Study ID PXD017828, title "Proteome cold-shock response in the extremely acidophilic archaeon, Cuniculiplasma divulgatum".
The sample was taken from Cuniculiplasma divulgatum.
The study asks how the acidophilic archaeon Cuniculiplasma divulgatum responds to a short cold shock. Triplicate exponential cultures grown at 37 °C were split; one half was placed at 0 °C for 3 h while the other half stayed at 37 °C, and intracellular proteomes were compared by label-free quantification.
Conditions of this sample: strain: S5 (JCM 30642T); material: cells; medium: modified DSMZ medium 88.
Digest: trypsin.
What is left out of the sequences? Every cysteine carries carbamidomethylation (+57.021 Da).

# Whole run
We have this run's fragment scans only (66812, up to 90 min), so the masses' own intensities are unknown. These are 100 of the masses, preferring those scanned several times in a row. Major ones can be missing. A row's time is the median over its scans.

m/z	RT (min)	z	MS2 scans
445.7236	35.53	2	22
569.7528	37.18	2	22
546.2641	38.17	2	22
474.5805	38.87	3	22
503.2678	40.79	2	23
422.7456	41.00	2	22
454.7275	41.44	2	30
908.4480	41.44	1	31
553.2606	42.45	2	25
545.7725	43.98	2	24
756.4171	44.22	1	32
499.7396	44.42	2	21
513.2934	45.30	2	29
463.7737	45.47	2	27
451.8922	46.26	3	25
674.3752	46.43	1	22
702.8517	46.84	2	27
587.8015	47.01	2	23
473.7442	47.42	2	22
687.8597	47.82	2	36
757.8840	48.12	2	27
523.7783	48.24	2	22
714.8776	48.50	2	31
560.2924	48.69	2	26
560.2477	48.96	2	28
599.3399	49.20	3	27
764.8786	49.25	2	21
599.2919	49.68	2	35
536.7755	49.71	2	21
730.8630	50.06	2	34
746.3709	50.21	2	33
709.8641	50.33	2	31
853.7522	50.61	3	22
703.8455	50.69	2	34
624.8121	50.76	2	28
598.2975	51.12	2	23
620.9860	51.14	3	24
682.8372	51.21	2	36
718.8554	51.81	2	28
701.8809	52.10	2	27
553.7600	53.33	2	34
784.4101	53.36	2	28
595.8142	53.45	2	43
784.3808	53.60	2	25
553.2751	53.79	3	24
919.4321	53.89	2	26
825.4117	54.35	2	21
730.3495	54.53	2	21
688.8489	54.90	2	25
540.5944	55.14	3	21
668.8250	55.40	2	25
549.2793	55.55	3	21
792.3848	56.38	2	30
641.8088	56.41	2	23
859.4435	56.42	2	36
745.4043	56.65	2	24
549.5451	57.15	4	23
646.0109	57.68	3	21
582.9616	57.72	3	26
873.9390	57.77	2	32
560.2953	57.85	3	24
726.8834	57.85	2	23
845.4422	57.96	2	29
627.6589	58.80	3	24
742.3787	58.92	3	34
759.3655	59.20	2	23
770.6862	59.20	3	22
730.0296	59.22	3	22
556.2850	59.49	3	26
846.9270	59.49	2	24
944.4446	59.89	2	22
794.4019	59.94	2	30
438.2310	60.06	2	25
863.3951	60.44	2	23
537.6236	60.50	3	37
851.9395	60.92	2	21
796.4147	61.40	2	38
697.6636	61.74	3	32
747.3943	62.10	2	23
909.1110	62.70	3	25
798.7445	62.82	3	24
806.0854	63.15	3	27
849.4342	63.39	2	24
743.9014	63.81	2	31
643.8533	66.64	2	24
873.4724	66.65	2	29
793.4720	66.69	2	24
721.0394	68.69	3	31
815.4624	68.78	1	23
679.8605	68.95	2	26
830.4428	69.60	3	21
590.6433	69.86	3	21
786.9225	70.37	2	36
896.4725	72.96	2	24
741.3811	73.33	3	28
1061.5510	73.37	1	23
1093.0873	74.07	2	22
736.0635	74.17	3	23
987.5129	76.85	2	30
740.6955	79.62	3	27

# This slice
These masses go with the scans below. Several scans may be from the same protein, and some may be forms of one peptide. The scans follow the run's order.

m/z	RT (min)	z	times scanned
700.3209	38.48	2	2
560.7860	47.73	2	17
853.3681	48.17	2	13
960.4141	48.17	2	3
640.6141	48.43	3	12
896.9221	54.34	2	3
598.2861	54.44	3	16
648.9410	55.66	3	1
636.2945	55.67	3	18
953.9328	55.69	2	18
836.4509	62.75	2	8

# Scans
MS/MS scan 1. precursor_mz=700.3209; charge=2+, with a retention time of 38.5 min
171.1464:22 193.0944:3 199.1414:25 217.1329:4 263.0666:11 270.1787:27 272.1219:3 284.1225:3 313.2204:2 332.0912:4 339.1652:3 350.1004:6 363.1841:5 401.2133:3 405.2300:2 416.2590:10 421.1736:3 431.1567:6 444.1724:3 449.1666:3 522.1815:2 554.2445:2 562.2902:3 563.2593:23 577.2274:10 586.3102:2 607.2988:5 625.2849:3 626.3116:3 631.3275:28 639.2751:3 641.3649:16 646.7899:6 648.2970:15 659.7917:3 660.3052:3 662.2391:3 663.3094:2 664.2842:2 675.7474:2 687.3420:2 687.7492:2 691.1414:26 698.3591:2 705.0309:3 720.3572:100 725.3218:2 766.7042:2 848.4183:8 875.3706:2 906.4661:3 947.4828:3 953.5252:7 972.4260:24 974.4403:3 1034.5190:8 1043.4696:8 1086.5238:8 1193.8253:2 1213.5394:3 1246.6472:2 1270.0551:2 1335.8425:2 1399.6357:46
Proposed peptide: ENIAPTEEDPER
Estimated confidence: 90%
Protein: DD-carboxypeptidase (CPM_1630, A0A1R4A8Z0)
Explained peaks:
| m/z | ion |
|---|---|
| 339.1652 | b_3-H2O |
| 401.2133 | y_3 |
| 626.3116 | b_6 |
| 875.3706 | y_7 |
| 972.4260 | y_8 |
| 1043.4696 | y_9 |
| 1399.6357 | precursor |

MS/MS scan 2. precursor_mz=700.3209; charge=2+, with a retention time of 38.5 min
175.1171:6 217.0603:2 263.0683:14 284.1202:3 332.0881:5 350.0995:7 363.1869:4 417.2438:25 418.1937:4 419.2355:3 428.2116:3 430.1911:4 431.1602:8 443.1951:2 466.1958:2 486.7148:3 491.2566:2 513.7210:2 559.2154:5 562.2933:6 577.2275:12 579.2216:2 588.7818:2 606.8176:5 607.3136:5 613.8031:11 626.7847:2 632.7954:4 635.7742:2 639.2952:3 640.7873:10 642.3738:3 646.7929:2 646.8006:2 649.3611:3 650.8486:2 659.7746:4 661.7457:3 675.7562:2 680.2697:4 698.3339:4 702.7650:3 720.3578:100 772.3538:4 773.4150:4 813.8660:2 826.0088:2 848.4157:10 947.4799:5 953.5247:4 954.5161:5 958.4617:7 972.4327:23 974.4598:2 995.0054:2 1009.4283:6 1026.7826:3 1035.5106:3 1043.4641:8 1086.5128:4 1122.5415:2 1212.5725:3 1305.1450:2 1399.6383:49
Proposed peptide: ENIAPTEEDPER
Estimated confidence: 85%
Next best: something else (15%)
Protein: DD-carboxypeptidase (CPM_1630, A0A1R4A8Z0)
Explained peaks:
| m/z | ion |
|---|---|
| 175.1171 | y_1 |
| 428.2116 | b_4 |
| 486.7148 | y_8²⁺ |
| 513.7210 | y_9-NH3²⁺ |
| 626.7847 | y_11-H2O²⁺ |
| 972.4327 | y_8 |
| 1043.4641 | y_9 |

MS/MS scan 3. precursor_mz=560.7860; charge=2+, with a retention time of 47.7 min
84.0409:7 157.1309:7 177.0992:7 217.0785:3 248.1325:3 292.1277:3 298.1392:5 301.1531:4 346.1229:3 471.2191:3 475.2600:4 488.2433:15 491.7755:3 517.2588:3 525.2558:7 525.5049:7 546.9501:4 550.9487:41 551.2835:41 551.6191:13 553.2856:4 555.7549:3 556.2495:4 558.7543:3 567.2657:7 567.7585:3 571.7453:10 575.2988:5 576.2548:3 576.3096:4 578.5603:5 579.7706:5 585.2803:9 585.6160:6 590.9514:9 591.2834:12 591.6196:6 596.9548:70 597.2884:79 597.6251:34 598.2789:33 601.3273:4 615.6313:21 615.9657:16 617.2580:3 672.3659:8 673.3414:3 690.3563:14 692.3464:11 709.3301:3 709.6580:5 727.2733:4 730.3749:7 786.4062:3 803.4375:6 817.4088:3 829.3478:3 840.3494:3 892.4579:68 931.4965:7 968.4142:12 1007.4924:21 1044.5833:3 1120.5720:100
Proposed peptide: IDSLSEELSK
Estimated confidence: 90%
Protein: Chaperone protein DnaK (dnaK, A0A1N5UXW8)
Explained peaks:
| m/z | ion |
|---|---|
| 298.1392 | b_3-H2O |
| 692.3464 | y_6 |
| 892.4579 | y_8 |
| 1007.4924 | y_9 |
| 1120.5720 | precursor |

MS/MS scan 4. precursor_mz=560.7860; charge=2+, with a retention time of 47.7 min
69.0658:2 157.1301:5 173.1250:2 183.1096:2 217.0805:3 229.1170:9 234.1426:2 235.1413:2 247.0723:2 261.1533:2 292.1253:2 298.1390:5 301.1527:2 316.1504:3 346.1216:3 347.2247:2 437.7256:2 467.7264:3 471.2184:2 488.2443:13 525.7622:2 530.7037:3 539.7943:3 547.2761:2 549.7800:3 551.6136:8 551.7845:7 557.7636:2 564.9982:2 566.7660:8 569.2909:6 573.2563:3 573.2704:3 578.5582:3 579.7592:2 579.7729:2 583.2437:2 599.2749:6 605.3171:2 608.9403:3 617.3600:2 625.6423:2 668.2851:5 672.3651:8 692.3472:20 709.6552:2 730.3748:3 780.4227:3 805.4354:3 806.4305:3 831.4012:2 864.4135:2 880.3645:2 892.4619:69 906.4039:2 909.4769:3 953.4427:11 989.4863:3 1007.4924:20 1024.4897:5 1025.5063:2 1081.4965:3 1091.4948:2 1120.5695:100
Same precursor as scan 3 and at about the same time. The peaks in common include that scan's y_6, y_8 and y_9.
Proposed peptide: IDSLSEELSK
Estimated confidence: 90%
Protein: Chaperone protein DnaK (dnaK, A0A1N5UXW8)
Explained peaks:
| m/z | ion |
|---|---|
| 229.1170 | b_2 |
| 234.1426 | y_2 |
| 298.1390 | b_3-H2O |
| 316.1504 | b_3 |
| 346.1216 | internal SEE |
| 347.2247 | y_3 |
| 437.7256 | y_8-H2O²⁺ |
| 551.7845 | precursor-H2O²⁺ |
| 605.3171 | y_5 |
| 692.3472 | y_6 |
| 805.4354 | y_7 |
| 892.4619 | y_8 |
| 989.4863 | y_9-H2O |
| 1007.4924 | y_9 |
| 1120.5695 | precursor |

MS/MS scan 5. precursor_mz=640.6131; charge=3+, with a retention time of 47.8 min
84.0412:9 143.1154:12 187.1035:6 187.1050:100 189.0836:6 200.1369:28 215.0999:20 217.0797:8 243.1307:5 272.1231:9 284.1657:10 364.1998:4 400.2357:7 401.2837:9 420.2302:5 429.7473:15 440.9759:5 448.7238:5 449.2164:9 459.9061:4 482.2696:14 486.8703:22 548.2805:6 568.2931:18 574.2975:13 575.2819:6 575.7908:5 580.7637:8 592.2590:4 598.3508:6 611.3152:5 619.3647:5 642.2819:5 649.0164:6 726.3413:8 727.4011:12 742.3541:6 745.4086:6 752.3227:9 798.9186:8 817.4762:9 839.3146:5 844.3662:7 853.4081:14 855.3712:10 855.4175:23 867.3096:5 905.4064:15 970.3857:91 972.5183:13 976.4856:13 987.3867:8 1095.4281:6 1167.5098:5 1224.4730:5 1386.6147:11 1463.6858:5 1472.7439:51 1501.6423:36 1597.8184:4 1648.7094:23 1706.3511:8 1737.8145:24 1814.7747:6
Proposed peptide: DVGFDCSYHIDEPTHK
Estimated confidence: 99%
Protein: Predicted small metal-binding protein (CPM_1093, A0A1N5USU2)
Explained peaks:
| m/z | ion |
|---|---|
| 187.1050 | a_2 |
| 215.0999 | b_2 |
| 272.1231 | b_3 |
| 482.2696 | y_4 |
| 611.3152 | y_5 |
| 726.3413 | y_6 |
| 844.3662 | y_14-H2O²⁺ |
| 976.4856 | y_8 |
| 1386.6147 | y_11 |
| 1501.6423 | y_12 |
| 1648.7094 | y_13 |

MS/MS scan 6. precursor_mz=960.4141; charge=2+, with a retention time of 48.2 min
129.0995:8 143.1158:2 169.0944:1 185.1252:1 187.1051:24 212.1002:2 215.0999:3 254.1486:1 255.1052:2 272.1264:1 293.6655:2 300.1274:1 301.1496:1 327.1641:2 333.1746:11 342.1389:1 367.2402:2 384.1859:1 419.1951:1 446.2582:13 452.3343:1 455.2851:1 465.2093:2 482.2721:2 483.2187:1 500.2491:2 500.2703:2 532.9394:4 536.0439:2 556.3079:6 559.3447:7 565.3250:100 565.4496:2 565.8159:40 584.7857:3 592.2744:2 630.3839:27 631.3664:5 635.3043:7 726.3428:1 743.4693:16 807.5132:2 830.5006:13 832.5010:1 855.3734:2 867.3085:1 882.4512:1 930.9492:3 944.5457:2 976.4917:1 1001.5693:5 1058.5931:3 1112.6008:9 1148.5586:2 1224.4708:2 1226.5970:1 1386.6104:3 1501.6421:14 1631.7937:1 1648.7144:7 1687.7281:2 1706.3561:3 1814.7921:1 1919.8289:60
Same neutral mass as scan 5, at another charge and at about the same time. Shared peaks include scan 5's b_2, b_3, y_4, y_6, y_8, y_11, y_12 and y_13.
Proposed peptide: DVGFDCSYHIDEPTHK
Estimated confidence: 90%
Protein: Predicted small metal-binding protein (CPM_1093, A0A1N5USU2)
Explained peaks:
| m/z | ion |
|---|---|
| 187.1051 | a_2 |
| 215.0999 | b_2 |
| 272.1264 | b_3 |
| 419.1951 | b_4 |
| 482.2721 | y_4 |
| 726.3428 | y_6 |
| 976.4917 | y_8 |
| 1226.5970 | y_10 |
| 1386.6104 | y_11 |
| 1501.6421 | y_12 |
| 1648.7144 | y_13 |
| 1687.7281 | y_14-H2O |
| 1919.8289 | precursor |

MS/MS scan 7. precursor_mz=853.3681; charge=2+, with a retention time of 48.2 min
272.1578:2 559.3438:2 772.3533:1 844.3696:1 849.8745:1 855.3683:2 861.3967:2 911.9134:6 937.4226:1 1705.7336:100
Proposed peptide: no reliable match

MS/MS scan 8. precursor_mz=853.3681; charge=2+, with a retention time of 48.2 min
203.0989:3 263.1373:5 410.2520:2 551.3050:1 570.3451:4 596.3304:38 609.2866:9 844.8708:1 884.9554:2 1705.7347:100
Proposed peptide: no peptide assigned

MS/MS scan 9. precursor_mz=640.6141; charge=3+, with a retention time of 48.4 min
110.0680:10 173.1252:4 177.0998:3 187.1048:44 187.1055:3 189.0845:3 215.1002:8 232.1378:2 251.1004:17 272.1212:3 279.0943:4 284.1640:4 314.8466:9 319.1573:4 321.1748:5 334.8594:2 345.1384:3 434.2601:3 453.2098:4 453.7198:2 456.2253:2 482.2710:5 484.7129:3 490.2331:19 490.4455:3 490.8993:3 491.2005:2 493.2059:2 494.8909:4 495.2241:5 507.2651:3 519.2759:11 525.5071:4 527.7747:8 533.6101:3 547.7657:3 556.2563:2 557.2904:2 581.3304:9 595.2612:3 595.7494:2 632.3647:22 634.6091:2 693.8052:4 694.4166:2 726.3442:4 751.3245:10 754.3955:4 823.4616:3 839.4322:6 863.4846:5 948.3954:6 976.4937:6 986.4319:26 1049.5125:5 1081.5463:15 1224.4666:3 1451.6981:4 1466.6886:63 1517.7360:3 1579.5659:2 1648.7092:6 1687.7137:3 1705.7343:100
The same precursor as scan 5. Recurring here: scan 5's b_2, b_3, y_4, y_6, y_8 and y_13.
Proposed peptide: DVGFDCSYHIDEPTHK
Estimated confidence: 99%
Protein: Predicted small metal-binding protein (CPM_1093, A0A1N5USU2)
Explained peaks:
| m/z | ion |
|---|---|
| 187.1055 | a_2 |
| 215.1002 | b_2 |
| 272.1212 | b_3 |
| 482.2710 | y_4 |
| 495.2241 | internal HIDE |
| 634.6091 | precursor-H2O³⁺ |
| 693.8052 | y_11²⁺ |
| 726.3442 | y_6 |
| 751.3245 | y_12²⁺ |
| 839.4322 | y_7 |
| 976.4937 | y_8 |
| 1648.7092 | y_13 |
| 1687.7137 | y_14-H2O |
| 1705.7343 | y_14 |

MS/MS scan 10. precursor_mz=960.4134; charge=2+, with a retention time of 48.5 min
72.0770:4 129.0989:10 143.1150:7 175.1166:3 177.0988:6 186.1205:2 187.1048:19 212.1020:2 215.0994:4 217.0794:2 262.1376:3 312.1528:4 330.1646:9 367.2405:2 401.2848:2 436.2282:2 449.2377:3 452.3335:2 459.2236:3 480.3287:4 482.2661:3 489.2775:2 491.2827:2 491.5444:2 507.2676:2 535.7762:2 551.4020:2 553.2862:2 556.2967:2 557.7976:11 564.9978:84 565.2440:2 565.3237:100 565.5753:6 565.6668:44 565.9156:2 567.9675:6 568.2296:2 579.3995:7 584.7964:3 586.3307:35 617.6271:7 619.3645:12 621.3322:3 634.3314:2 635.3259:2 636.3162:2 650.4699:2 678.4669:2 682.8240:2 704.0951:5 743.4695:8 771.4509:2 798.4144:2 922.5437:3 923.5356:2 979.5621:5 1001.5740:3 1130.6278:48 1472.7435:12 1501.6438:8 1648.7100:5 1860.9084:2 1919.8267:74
Same precursor as scan 6 and at about the same time. The peaks in common include that scan's b_2, y_4, y_12 and y_13.
Proposed peptide: DVGFDCSYHIDEPTHK
Estimated confidence: 90%
Protein: Predicted small metal-binding protein (CPM_1093, A0A1N5USU2)
Explained peaks:
| m/z | ion |
|---|---|
| 187.1048 | a_2 |
| 215.0994 | b_2 |
| 482.2661 | y_4 |
| 1501.6438 | y_12 |
| 1648.7100 | y_13 |
| 1919.8267 | precursor |

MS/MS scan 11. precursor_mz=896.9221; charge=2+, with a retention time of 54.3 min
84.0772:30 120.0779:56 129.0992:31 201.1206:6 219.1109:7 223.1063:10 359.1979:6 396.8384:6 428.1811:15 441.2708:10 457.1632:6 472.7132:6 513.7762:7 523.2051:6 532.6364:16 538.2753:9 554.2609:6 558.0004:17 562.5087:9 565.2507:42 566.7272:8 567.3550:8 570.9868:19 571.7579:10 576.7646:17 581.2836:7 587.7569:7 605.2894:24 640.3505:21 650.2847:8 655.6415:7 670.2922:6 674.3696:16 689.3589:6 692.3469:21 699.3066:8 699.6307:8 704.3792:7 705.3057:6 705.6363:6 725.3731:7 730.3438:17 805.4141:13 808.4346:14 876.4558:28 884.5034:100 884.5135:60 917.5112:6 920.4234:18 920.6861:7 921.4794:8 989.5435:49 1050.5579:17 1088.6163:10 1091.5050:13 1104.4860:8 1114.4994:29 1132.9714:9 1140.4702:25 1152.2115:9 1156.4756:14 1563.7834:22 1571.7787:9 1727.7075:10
Proposed peptide: DNDAEKIDSLSEELSK
Estimated confidence: 90%
Protein: Chaperone protein DnaK (dnaK, A0A1N5UXW8)
Explained peaks:
| m/z | ion |
|---|---|
| 650.2847 | b_12-H2O²⁺ |
| 689.3589 | y_12²⁺ |
| 692.3469 | y_6 |
| 805.4141 | y_7 |
| 1563.7834 | y_14 |

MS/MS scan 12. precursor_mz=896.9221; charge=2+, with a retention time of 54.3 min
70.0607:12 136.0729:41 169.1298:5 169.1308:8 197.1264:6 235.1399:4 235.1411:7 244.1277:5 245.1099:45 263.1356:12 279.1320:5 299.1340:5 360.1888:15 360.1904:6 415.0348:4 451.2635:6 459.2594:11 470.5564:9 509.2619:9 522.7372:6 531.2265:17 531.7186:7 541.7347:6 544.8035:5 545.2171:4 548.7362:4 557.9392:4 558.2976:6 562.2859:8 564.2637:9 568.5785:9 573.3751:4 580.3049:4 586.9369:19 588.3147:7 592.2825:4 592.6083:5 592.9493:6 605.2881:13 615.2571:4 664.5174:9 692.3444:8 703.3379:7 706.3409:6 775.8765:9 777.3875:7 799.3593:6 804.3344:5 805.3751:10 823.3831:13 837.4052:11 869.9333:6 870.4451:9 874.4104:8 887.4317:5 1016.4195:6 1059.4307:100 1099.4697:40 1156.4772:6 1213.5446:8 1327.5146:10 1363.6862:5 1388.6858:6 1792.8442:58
Proposed peptide: DNDAEKIDSLSEELSK
Estimated confidence: 60%
Next best: something else (40%)
Protein: Chaperone protein DnaK (dnaK, A0A1N5UXW8), if the peptide is right
Explained peaks:
| m/z | ion |
|---|---|
| 692.3444 | y_6 |
| 1792.8442 | precursor |

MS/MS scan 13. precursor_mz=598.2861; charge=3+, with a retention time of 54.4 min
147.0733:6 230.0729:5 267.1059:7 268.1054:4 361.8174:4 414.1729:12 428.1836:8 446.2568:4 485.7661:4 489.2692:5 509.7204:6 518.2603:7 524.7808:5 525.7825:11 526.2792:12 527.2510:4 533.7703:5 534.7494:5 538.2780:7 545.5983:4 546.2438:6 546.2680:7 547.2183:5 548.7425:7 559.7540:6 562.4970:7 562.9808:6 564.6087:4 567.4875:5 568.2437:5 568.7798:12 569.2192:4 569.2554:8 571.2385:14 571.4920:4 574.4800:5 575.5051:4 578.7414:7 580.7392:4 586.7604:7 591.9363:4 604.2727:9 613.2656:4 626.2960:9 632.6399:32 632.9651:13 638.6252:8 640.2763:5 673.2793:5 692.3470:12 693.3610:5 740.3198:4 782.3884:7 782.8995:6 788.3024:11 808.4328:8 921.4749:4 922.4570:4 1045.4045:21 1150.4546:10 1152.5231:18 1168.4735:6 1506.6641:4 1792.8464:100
Proposed peptide: DNDAEKIDSLSEELSK
Estimated confidence: 60%
Next best: something else (40%)
Protein: Chaperone protein DnaK (dnaK, A0A1N5UXW8), if the peptide is right
Explained peaks:
| m/z | ion |
|---|---|
| 230.0729 | b_2 |
| 673.2793 | b_6 |
| 692.3470 | y_6 |
| 782.3884 | y_14²⁺ |
| 1792.8464 | precursor |

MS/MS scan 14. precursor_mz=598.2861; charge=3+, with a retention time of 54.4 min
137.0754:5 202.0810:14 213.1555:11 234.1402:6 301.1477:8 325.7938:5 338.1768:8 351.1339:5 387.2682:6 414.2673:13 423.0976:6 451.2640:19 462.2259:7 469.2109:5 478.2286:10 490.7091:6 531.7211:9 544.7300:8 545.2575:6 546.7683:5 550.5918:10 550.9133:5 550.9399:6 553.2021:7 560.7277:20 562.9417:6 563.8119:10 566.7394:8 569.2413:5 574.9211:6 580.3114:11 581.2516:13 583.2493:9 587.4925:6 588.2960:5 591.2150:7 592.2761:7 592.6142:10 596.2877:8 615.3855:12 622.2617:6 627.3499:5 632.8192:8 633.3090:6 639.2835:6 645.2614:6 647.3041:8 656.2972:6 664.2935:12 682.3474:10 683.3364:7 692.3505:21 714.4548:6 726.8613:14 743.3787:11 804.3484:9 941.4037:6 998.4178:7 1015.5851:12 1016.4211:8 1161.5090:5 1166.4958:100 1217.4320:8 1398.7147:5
Proposed peptide: DNDAEKIDSLSEELSK
Estimated confidence: 60%
Next best: something else (40%)
Protein: Chaperone protein DnaK (dnaK, A0A1N5UXW8), if the peptide is right
Explained peaks:
| m/z | ion |
|---|---|
| 202.0810 | a_2 |
| 234.1402 | y_2 |
| 588.2960 | y_5-NH3 |
| 592.2761 | precursor-H2O³⁺ |
| 592.6142 | precursor-NH3³⁺ |
| 692.3505 | y_6 |

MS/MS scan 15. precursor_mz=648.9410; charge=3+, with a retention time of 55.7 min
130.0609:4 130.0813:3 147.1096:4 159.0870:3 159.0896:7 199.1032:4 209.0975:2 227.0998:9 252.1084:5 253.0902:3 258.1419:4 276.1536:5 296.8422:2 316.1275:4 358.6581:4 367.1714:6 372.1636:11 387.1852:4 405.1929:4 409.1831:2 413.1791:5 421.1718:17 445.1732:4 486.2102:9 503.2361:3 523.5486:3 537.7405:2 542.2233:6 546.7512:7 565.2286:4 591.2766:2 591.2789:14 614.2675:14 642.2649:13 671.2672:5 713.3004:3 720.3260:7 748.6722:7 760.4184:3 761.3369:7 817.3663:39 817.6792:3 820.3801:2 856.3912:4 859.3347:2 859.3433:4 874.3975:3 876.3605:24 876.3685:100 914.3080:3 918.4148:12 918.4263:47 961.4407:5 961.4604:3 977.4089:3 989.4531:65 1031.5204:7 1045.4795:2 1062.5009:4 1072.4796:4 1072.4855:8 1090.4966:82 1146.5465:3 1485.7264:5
Proposed peptide: YAHNQFDITPEWEEK plus a calcium ion in place of two protons (+37.947 Da), site not determined
Estimated confidence: 90%
Protein: Predicted small metal-binding protein (CPM_1093, A0A1N5USU2)
Explained peaks:
| m/z | ion |
|---|---|
| 159.0896 | W immonium |
| 258.1419 | y_2-H2O |
| 276.1536 | y_2 |
| 372.1636 | b_3 |
| 387.1852 | y_3-H2O |
| 405.1929 | y_3 |
| 409.1831 | y_6²⁺ |
| 413.1791 | internal PEW |
| 445.1732 | internal EWE |
| 486.2102 | b_4 |
| 542.2233 | internal PEWE |
| 591.2766 | y_4 |
| 614.2675 | b_5 |
| 671.2672 | internal PEWEE |
| 720.3260 | y_5 |
| 761.3369 | b_6 |
| 817.3663 | y_6 |
| 914.3080 | b_7 |
| 918.4148 | y_7 |
| 1031.5204 | y_8 |

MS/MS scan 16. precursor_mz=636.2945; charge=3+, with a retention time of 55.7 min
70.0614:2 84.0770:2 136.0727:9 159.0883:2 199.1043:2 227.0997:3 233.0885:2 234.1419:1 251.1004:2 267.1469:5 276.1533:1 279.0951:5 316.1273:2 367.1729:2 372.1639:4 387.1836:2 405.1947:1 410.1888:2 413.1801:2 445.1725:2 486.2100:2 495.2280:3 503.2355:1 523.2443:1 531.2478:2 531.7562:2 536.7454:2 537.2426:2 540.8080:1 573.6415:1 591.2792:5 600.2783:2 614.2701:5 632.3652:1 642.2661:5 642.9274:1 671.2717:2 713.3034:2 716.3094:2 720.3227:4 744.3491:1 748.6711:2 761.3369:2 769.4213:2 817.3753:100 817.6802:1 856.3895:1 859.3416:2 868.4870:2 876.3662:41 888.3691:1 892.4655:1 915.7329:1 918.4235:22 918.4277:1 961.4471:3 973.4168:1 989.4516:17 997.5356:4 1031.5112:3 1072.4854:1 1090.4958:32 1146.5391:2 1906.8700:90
Against scan 15, this peptide measures about 37.94 Da lighter. Recurring here: scan 15's b_6, y_2, y_3, y_4, y_5, y_6, y_7 and y_8. Shifted by that mass: scan 15's b_7 to 876.3662.
Proposed peptide: YAHNQFDITPEWEEK
Estimated confidence: 99%
Protein: Predicted small metal-binding protein (CPM_1093, A0A1N5USU2)
Explained peaks:
| m/z | ion |
|---|---|
| 276.1533 | y_2 |
| 316.1273 | internal EW |
| 372.1639 | b_3 |
| 387.1836 | y_3-H2O |
| 405.1947 | y_3 |
| 413.1801 | internal PEW |
| 445.1725 | internal EWE |
| 486.2100 | b_4 |
| 495.2280 | b_8²⁺ |
| 536.7454 | b_9-H2O²⁺ |
| 537.2426 | b_9-NH3²⁺ |
| 591.2792 | y_4 |
| 614.2701 | b_5 |
| 671.2717 | internal PEWEE |
| 720.3227 | y_5 |
| 761.3369 | b_6 |
| 817.3753 | y_6 |
| 859.3416 | b_7-NH3 |
| 876.3662 | b_7 |
| 918.4235 | y_7 |
| 989.4516 | b_8 |
| 1031.5112 | y_8 |
| 1072.4854 | b_9-H2O |
| 1090.4958 | b_9 |
| 1146.5391 | y_9 |
| 1906.8700 | precursor |

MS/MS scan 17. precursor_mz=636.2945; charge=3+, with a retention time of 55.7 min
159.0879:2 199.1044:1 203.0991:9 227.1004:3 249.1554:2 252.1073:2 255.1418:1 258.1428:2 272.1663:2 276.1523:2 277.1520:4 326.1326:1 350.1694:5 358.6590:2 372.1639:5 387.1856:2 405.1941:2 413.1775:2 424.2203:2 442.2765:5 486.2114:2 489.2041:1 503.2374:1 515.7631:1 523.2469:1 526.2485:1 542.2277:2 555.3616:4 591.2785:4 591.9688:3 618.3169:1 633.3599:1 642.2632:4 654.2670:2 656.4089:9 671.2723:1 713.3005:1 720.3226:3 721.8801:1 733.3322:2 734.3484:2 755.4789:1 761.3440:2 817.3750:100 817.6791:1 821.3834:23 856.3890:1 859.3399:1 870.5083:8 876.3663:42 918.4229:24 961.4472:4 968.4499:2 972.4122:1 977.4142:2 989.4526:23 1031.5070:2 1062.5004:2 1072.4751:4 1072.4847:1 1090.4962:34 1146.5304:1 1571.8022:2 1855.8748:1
Same precursor as scan 16 and at about the same time. Shared peaks include scan 16's y_2, y_3, y_4, y_5, y_6, y_7, y_8 and y_9.
Proposed peptide: YAHNQFDITPEWEEK
Estimated confidence: 99%
Protein: Predicted small metal-binding protein (CPM_1093, A0A1N5USU2)
Explained peaks:
| m/z | ion |
|---|---|
| 252.1073 | internal HN |
| 258.1428 | y_2-H2O |
| 276.1523 | y_2 |
| 372.1639 | b_3 |
| 387.1856 | y_3-H2O |
| 405.1941 | y_3 |
| 486.2114 | b_4 |
| 542.2277 | internal PEWE |
| 591.2785 | y_4 |
| 671.2723 | internal PEWEE |
| 720.3226 | y_5 |
| 761.3440 | b_6 |
| 817.3750 | y_6 |
| 859.3399 | b_7-NH3 |
| 876.3663 | b_7 |
| 918.4229 | y_7 |
| 989.4526 | b_8 |
| 1031.5070 | y_8 |
| 1062.5004 | a_9 |
| 1072.4847 | b_9-H2O |
| 1090.4962 | b_9 |
| 1146.5304 | y_9 |

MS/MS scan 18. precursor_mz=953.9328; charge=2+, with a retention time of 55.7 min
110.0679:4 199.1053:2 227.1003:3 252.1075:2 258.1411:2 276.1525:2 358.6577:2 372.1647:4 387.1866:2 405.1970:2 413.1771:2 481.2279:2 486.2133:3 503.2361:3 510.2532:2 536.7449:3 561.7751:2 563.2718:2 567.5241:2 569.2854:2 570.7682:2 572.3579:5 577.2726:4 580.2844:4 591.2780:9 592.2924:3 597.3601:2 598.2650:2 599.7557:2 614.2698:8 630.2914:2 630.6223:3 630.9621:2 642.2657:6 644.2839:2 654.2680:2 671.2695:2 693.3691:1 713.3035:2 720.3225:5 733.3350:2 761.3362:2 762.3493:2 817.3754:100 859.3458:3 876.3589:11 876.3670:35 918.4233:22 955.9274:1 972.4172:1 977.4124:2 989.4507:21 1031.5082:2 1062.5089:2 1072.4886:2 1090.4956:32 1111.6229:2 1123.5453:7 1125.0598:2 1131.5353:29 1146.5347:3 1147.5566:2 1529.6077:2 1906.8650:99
Same neutral mass as scan 16, in a different charge state and at about the same time. Recurring here: scan 16's y_2, y_3, y_4, y_5, y_6, y_7, y_8 and y_9.
Proposed peptide: YAHNQFDITPEWEEK
Estimated confidence: 99%
Protein: Predicted small metal-binding protein (CPM_1093, A0A1N5USU2)
Explained peaks:
| m/z | ion |
|---|---|
| 252.1075 | internal HN |
| 276.1525 | y_2 |
| 372.1647 | b_3 |
| 387.1866 | y_3-H2O |
| 405.1970 | y_3 |
| 486.2133 | b_4 |
| 536.7449 | b_9-H2O²⁺ |
| 591.2780 | y_4 |
| 614.2698 | b_5 |
| 671.2695 | internal PEWEE |
| 720.3225 | y_5 |
| 761.3362 | b_6 |
| 817.3754 | y_6 |
| 859.3458 | b_7-NH3 |
| 876.3670 | b_7 |
| 918.4233 | y_7 |
| 972.4172 | b_8-NH3 |
| 989.4507 | b_8 |
| 1031.5082 | y_8 |
| 1062.5089 | a_9 |
| 1072.4886 | b_9-H2O |
| 1090.4956 | b_9 |
| 1146.5347 | y_9 |
| 1906.8650 | precursor |

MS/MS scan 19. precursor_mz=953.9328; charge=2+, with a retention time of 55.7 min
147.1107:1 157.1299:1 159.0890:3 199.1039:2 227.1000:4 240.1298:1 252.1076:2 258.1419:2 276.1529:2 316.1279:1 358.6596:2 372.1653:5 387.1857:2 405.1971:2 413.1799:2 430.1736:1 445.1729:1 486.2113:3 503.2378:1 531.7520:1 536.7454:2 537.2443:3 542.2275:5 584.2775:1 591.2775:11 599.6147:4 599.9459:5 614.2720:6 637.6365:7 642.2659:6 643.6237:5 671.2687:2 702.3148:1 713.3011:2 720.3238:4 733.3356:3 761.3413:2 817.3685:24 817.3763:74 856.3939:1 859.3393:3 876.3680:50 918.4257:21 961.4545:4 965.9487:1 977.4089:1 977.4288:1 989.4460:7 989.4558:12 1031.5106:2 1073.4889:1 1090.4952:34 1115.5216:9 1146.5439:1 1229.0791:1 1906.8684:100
The same precursor as scan 18 and at about the same time. Recurring here: that scan's y_2, y_3, y_4, y_5, y_6, y_7, y_8 and y_9.
Proposed peptide: YAHNQFDITPEWEEK
Estimated confidence: 99%
Protein: Predicted small metal-binding protein (CPM_1093, A0A1N5USU2)
Explained peaks:
| m/z | ion |
|---|---|
| 147.1107 | y_1 |
| 159.0890 | W immonium |
| 252.1076 | internal HN |
| 258.1419 | y_2-H2O |
| 276.1529 | y_2 |
| 316.1279 | internal EW |
| 372.1653 | b_3 |
| 387.1857 | y_3-H2O |
| 405.1971 | y_3 |
| 430.1736 | b_7-NH3²⁺ |
| 445.1729 | internal EWE |
| 486.2113 | b_4 |
| 536.7454 | b_9-H2O²⁺ |
| 537.2443 | b_9-NH3²⁺ |
| 542.2275 | internal PEWE |
| 591.2775 | y_4 |
| 614.2720 | b_5 |
| 671.2687 | internal PEWEE |
| 702.3148 | y_5-H2O |
| 720.3238 | y_5 |
| 761.3413 | b_6 |
| 817.3763 | y_6 |
| 859.3393 | b_7-NH3 |
| 876.3680 | b_7 |
| 918.4257 | y_7 |
| 961.4545 | a_8 |
| 989.4460 | b_8 |
| 1031.5106 | y_8 |
| 1073.4889 | b_9-NH3 |
| 1090.4952 | b_9 |
| 1146.5439 | y_9 |
| 1906.8684 | precursor |

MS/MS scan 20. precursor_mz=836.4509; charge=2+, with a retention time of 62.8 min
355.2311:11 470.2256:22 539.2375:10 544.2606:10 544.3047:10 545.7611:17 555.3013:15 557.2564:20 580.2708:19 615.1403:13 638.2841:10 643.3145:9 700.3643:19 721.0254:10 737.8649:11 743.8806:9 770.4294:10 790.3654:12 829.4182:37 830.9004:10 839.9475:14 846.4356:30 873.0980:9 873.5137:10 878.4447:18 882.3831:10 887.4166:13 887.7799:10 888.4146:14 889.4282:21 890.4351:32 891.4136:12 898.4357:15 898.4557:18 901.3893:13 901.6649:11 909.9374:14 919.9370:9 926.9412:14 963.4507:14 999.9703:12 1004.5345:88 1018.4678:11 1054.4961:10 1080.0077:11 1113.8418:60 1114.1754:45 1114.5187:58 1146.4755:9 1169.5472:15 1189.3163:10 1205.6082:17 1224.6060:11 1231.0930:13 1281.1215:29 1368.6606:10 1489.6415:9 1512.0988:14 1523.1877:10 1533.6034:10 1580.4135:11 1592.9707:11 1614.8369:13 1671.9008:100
Proposed peptide: no confident match

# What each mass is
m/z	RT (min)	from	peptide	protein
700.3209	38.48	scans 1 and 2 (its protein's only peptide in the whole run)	ENIAPTEEDPER	DD-carboxypeptidase (A0A1R4A8Z0) (rests on one peptide)
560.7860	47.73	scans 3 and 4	IDSLSEELSK	dnaK
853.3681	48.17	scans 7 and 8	not assigned	-
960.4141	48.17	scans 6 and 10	DVGFDCSYHIDEPTHK	Predicted small metal-binding protein (A0A1N5USU2)
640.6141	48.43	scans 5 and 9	DVGFDCSYHIDEPTHK	Predicted small metal-binding protein (A0A1N5USU2)
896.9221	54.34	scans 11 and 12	DNDAEKIDSLSEELSK	dnaK
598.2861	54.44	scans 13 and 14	DNDAEKIDSLSEELSK (uncertain)	dnaK, if the peptide is right
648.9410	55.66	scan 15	YAHNQFDITPEWEEK + a calcium ion in place of two protons (+37.947 Da) (site open)	Predicted small metal-binding protein (A0A1N5USU2)
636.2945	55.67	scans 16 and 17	YAHNQFDITPEWEEK	Predicted small metal-binding protein (A0A1N5USU2)
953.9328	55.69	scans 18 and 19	YAHNQFDITPEWEEK	Predicted small metal-binding protein (A0A1N5USU2)
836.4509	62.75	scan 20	not assigned	-

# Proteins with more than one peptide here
- Scans 3, 4 and 11: 2 peptides of Chaperone protein DnaK (dnaK, A0A1N5UXW8). These scans cover residues 554-569 of its 612 residues. Scans 12, 13 and 14 may belong here too.
- Scans 5, 6, 9, 10, 15, 16, 17, 18 and 19: 2 peptides of Predicted small metal-binding protein (CPM_1093, A0A1N5USU2). These scans cover residues 10-25 and 37-51 of its 59 residues.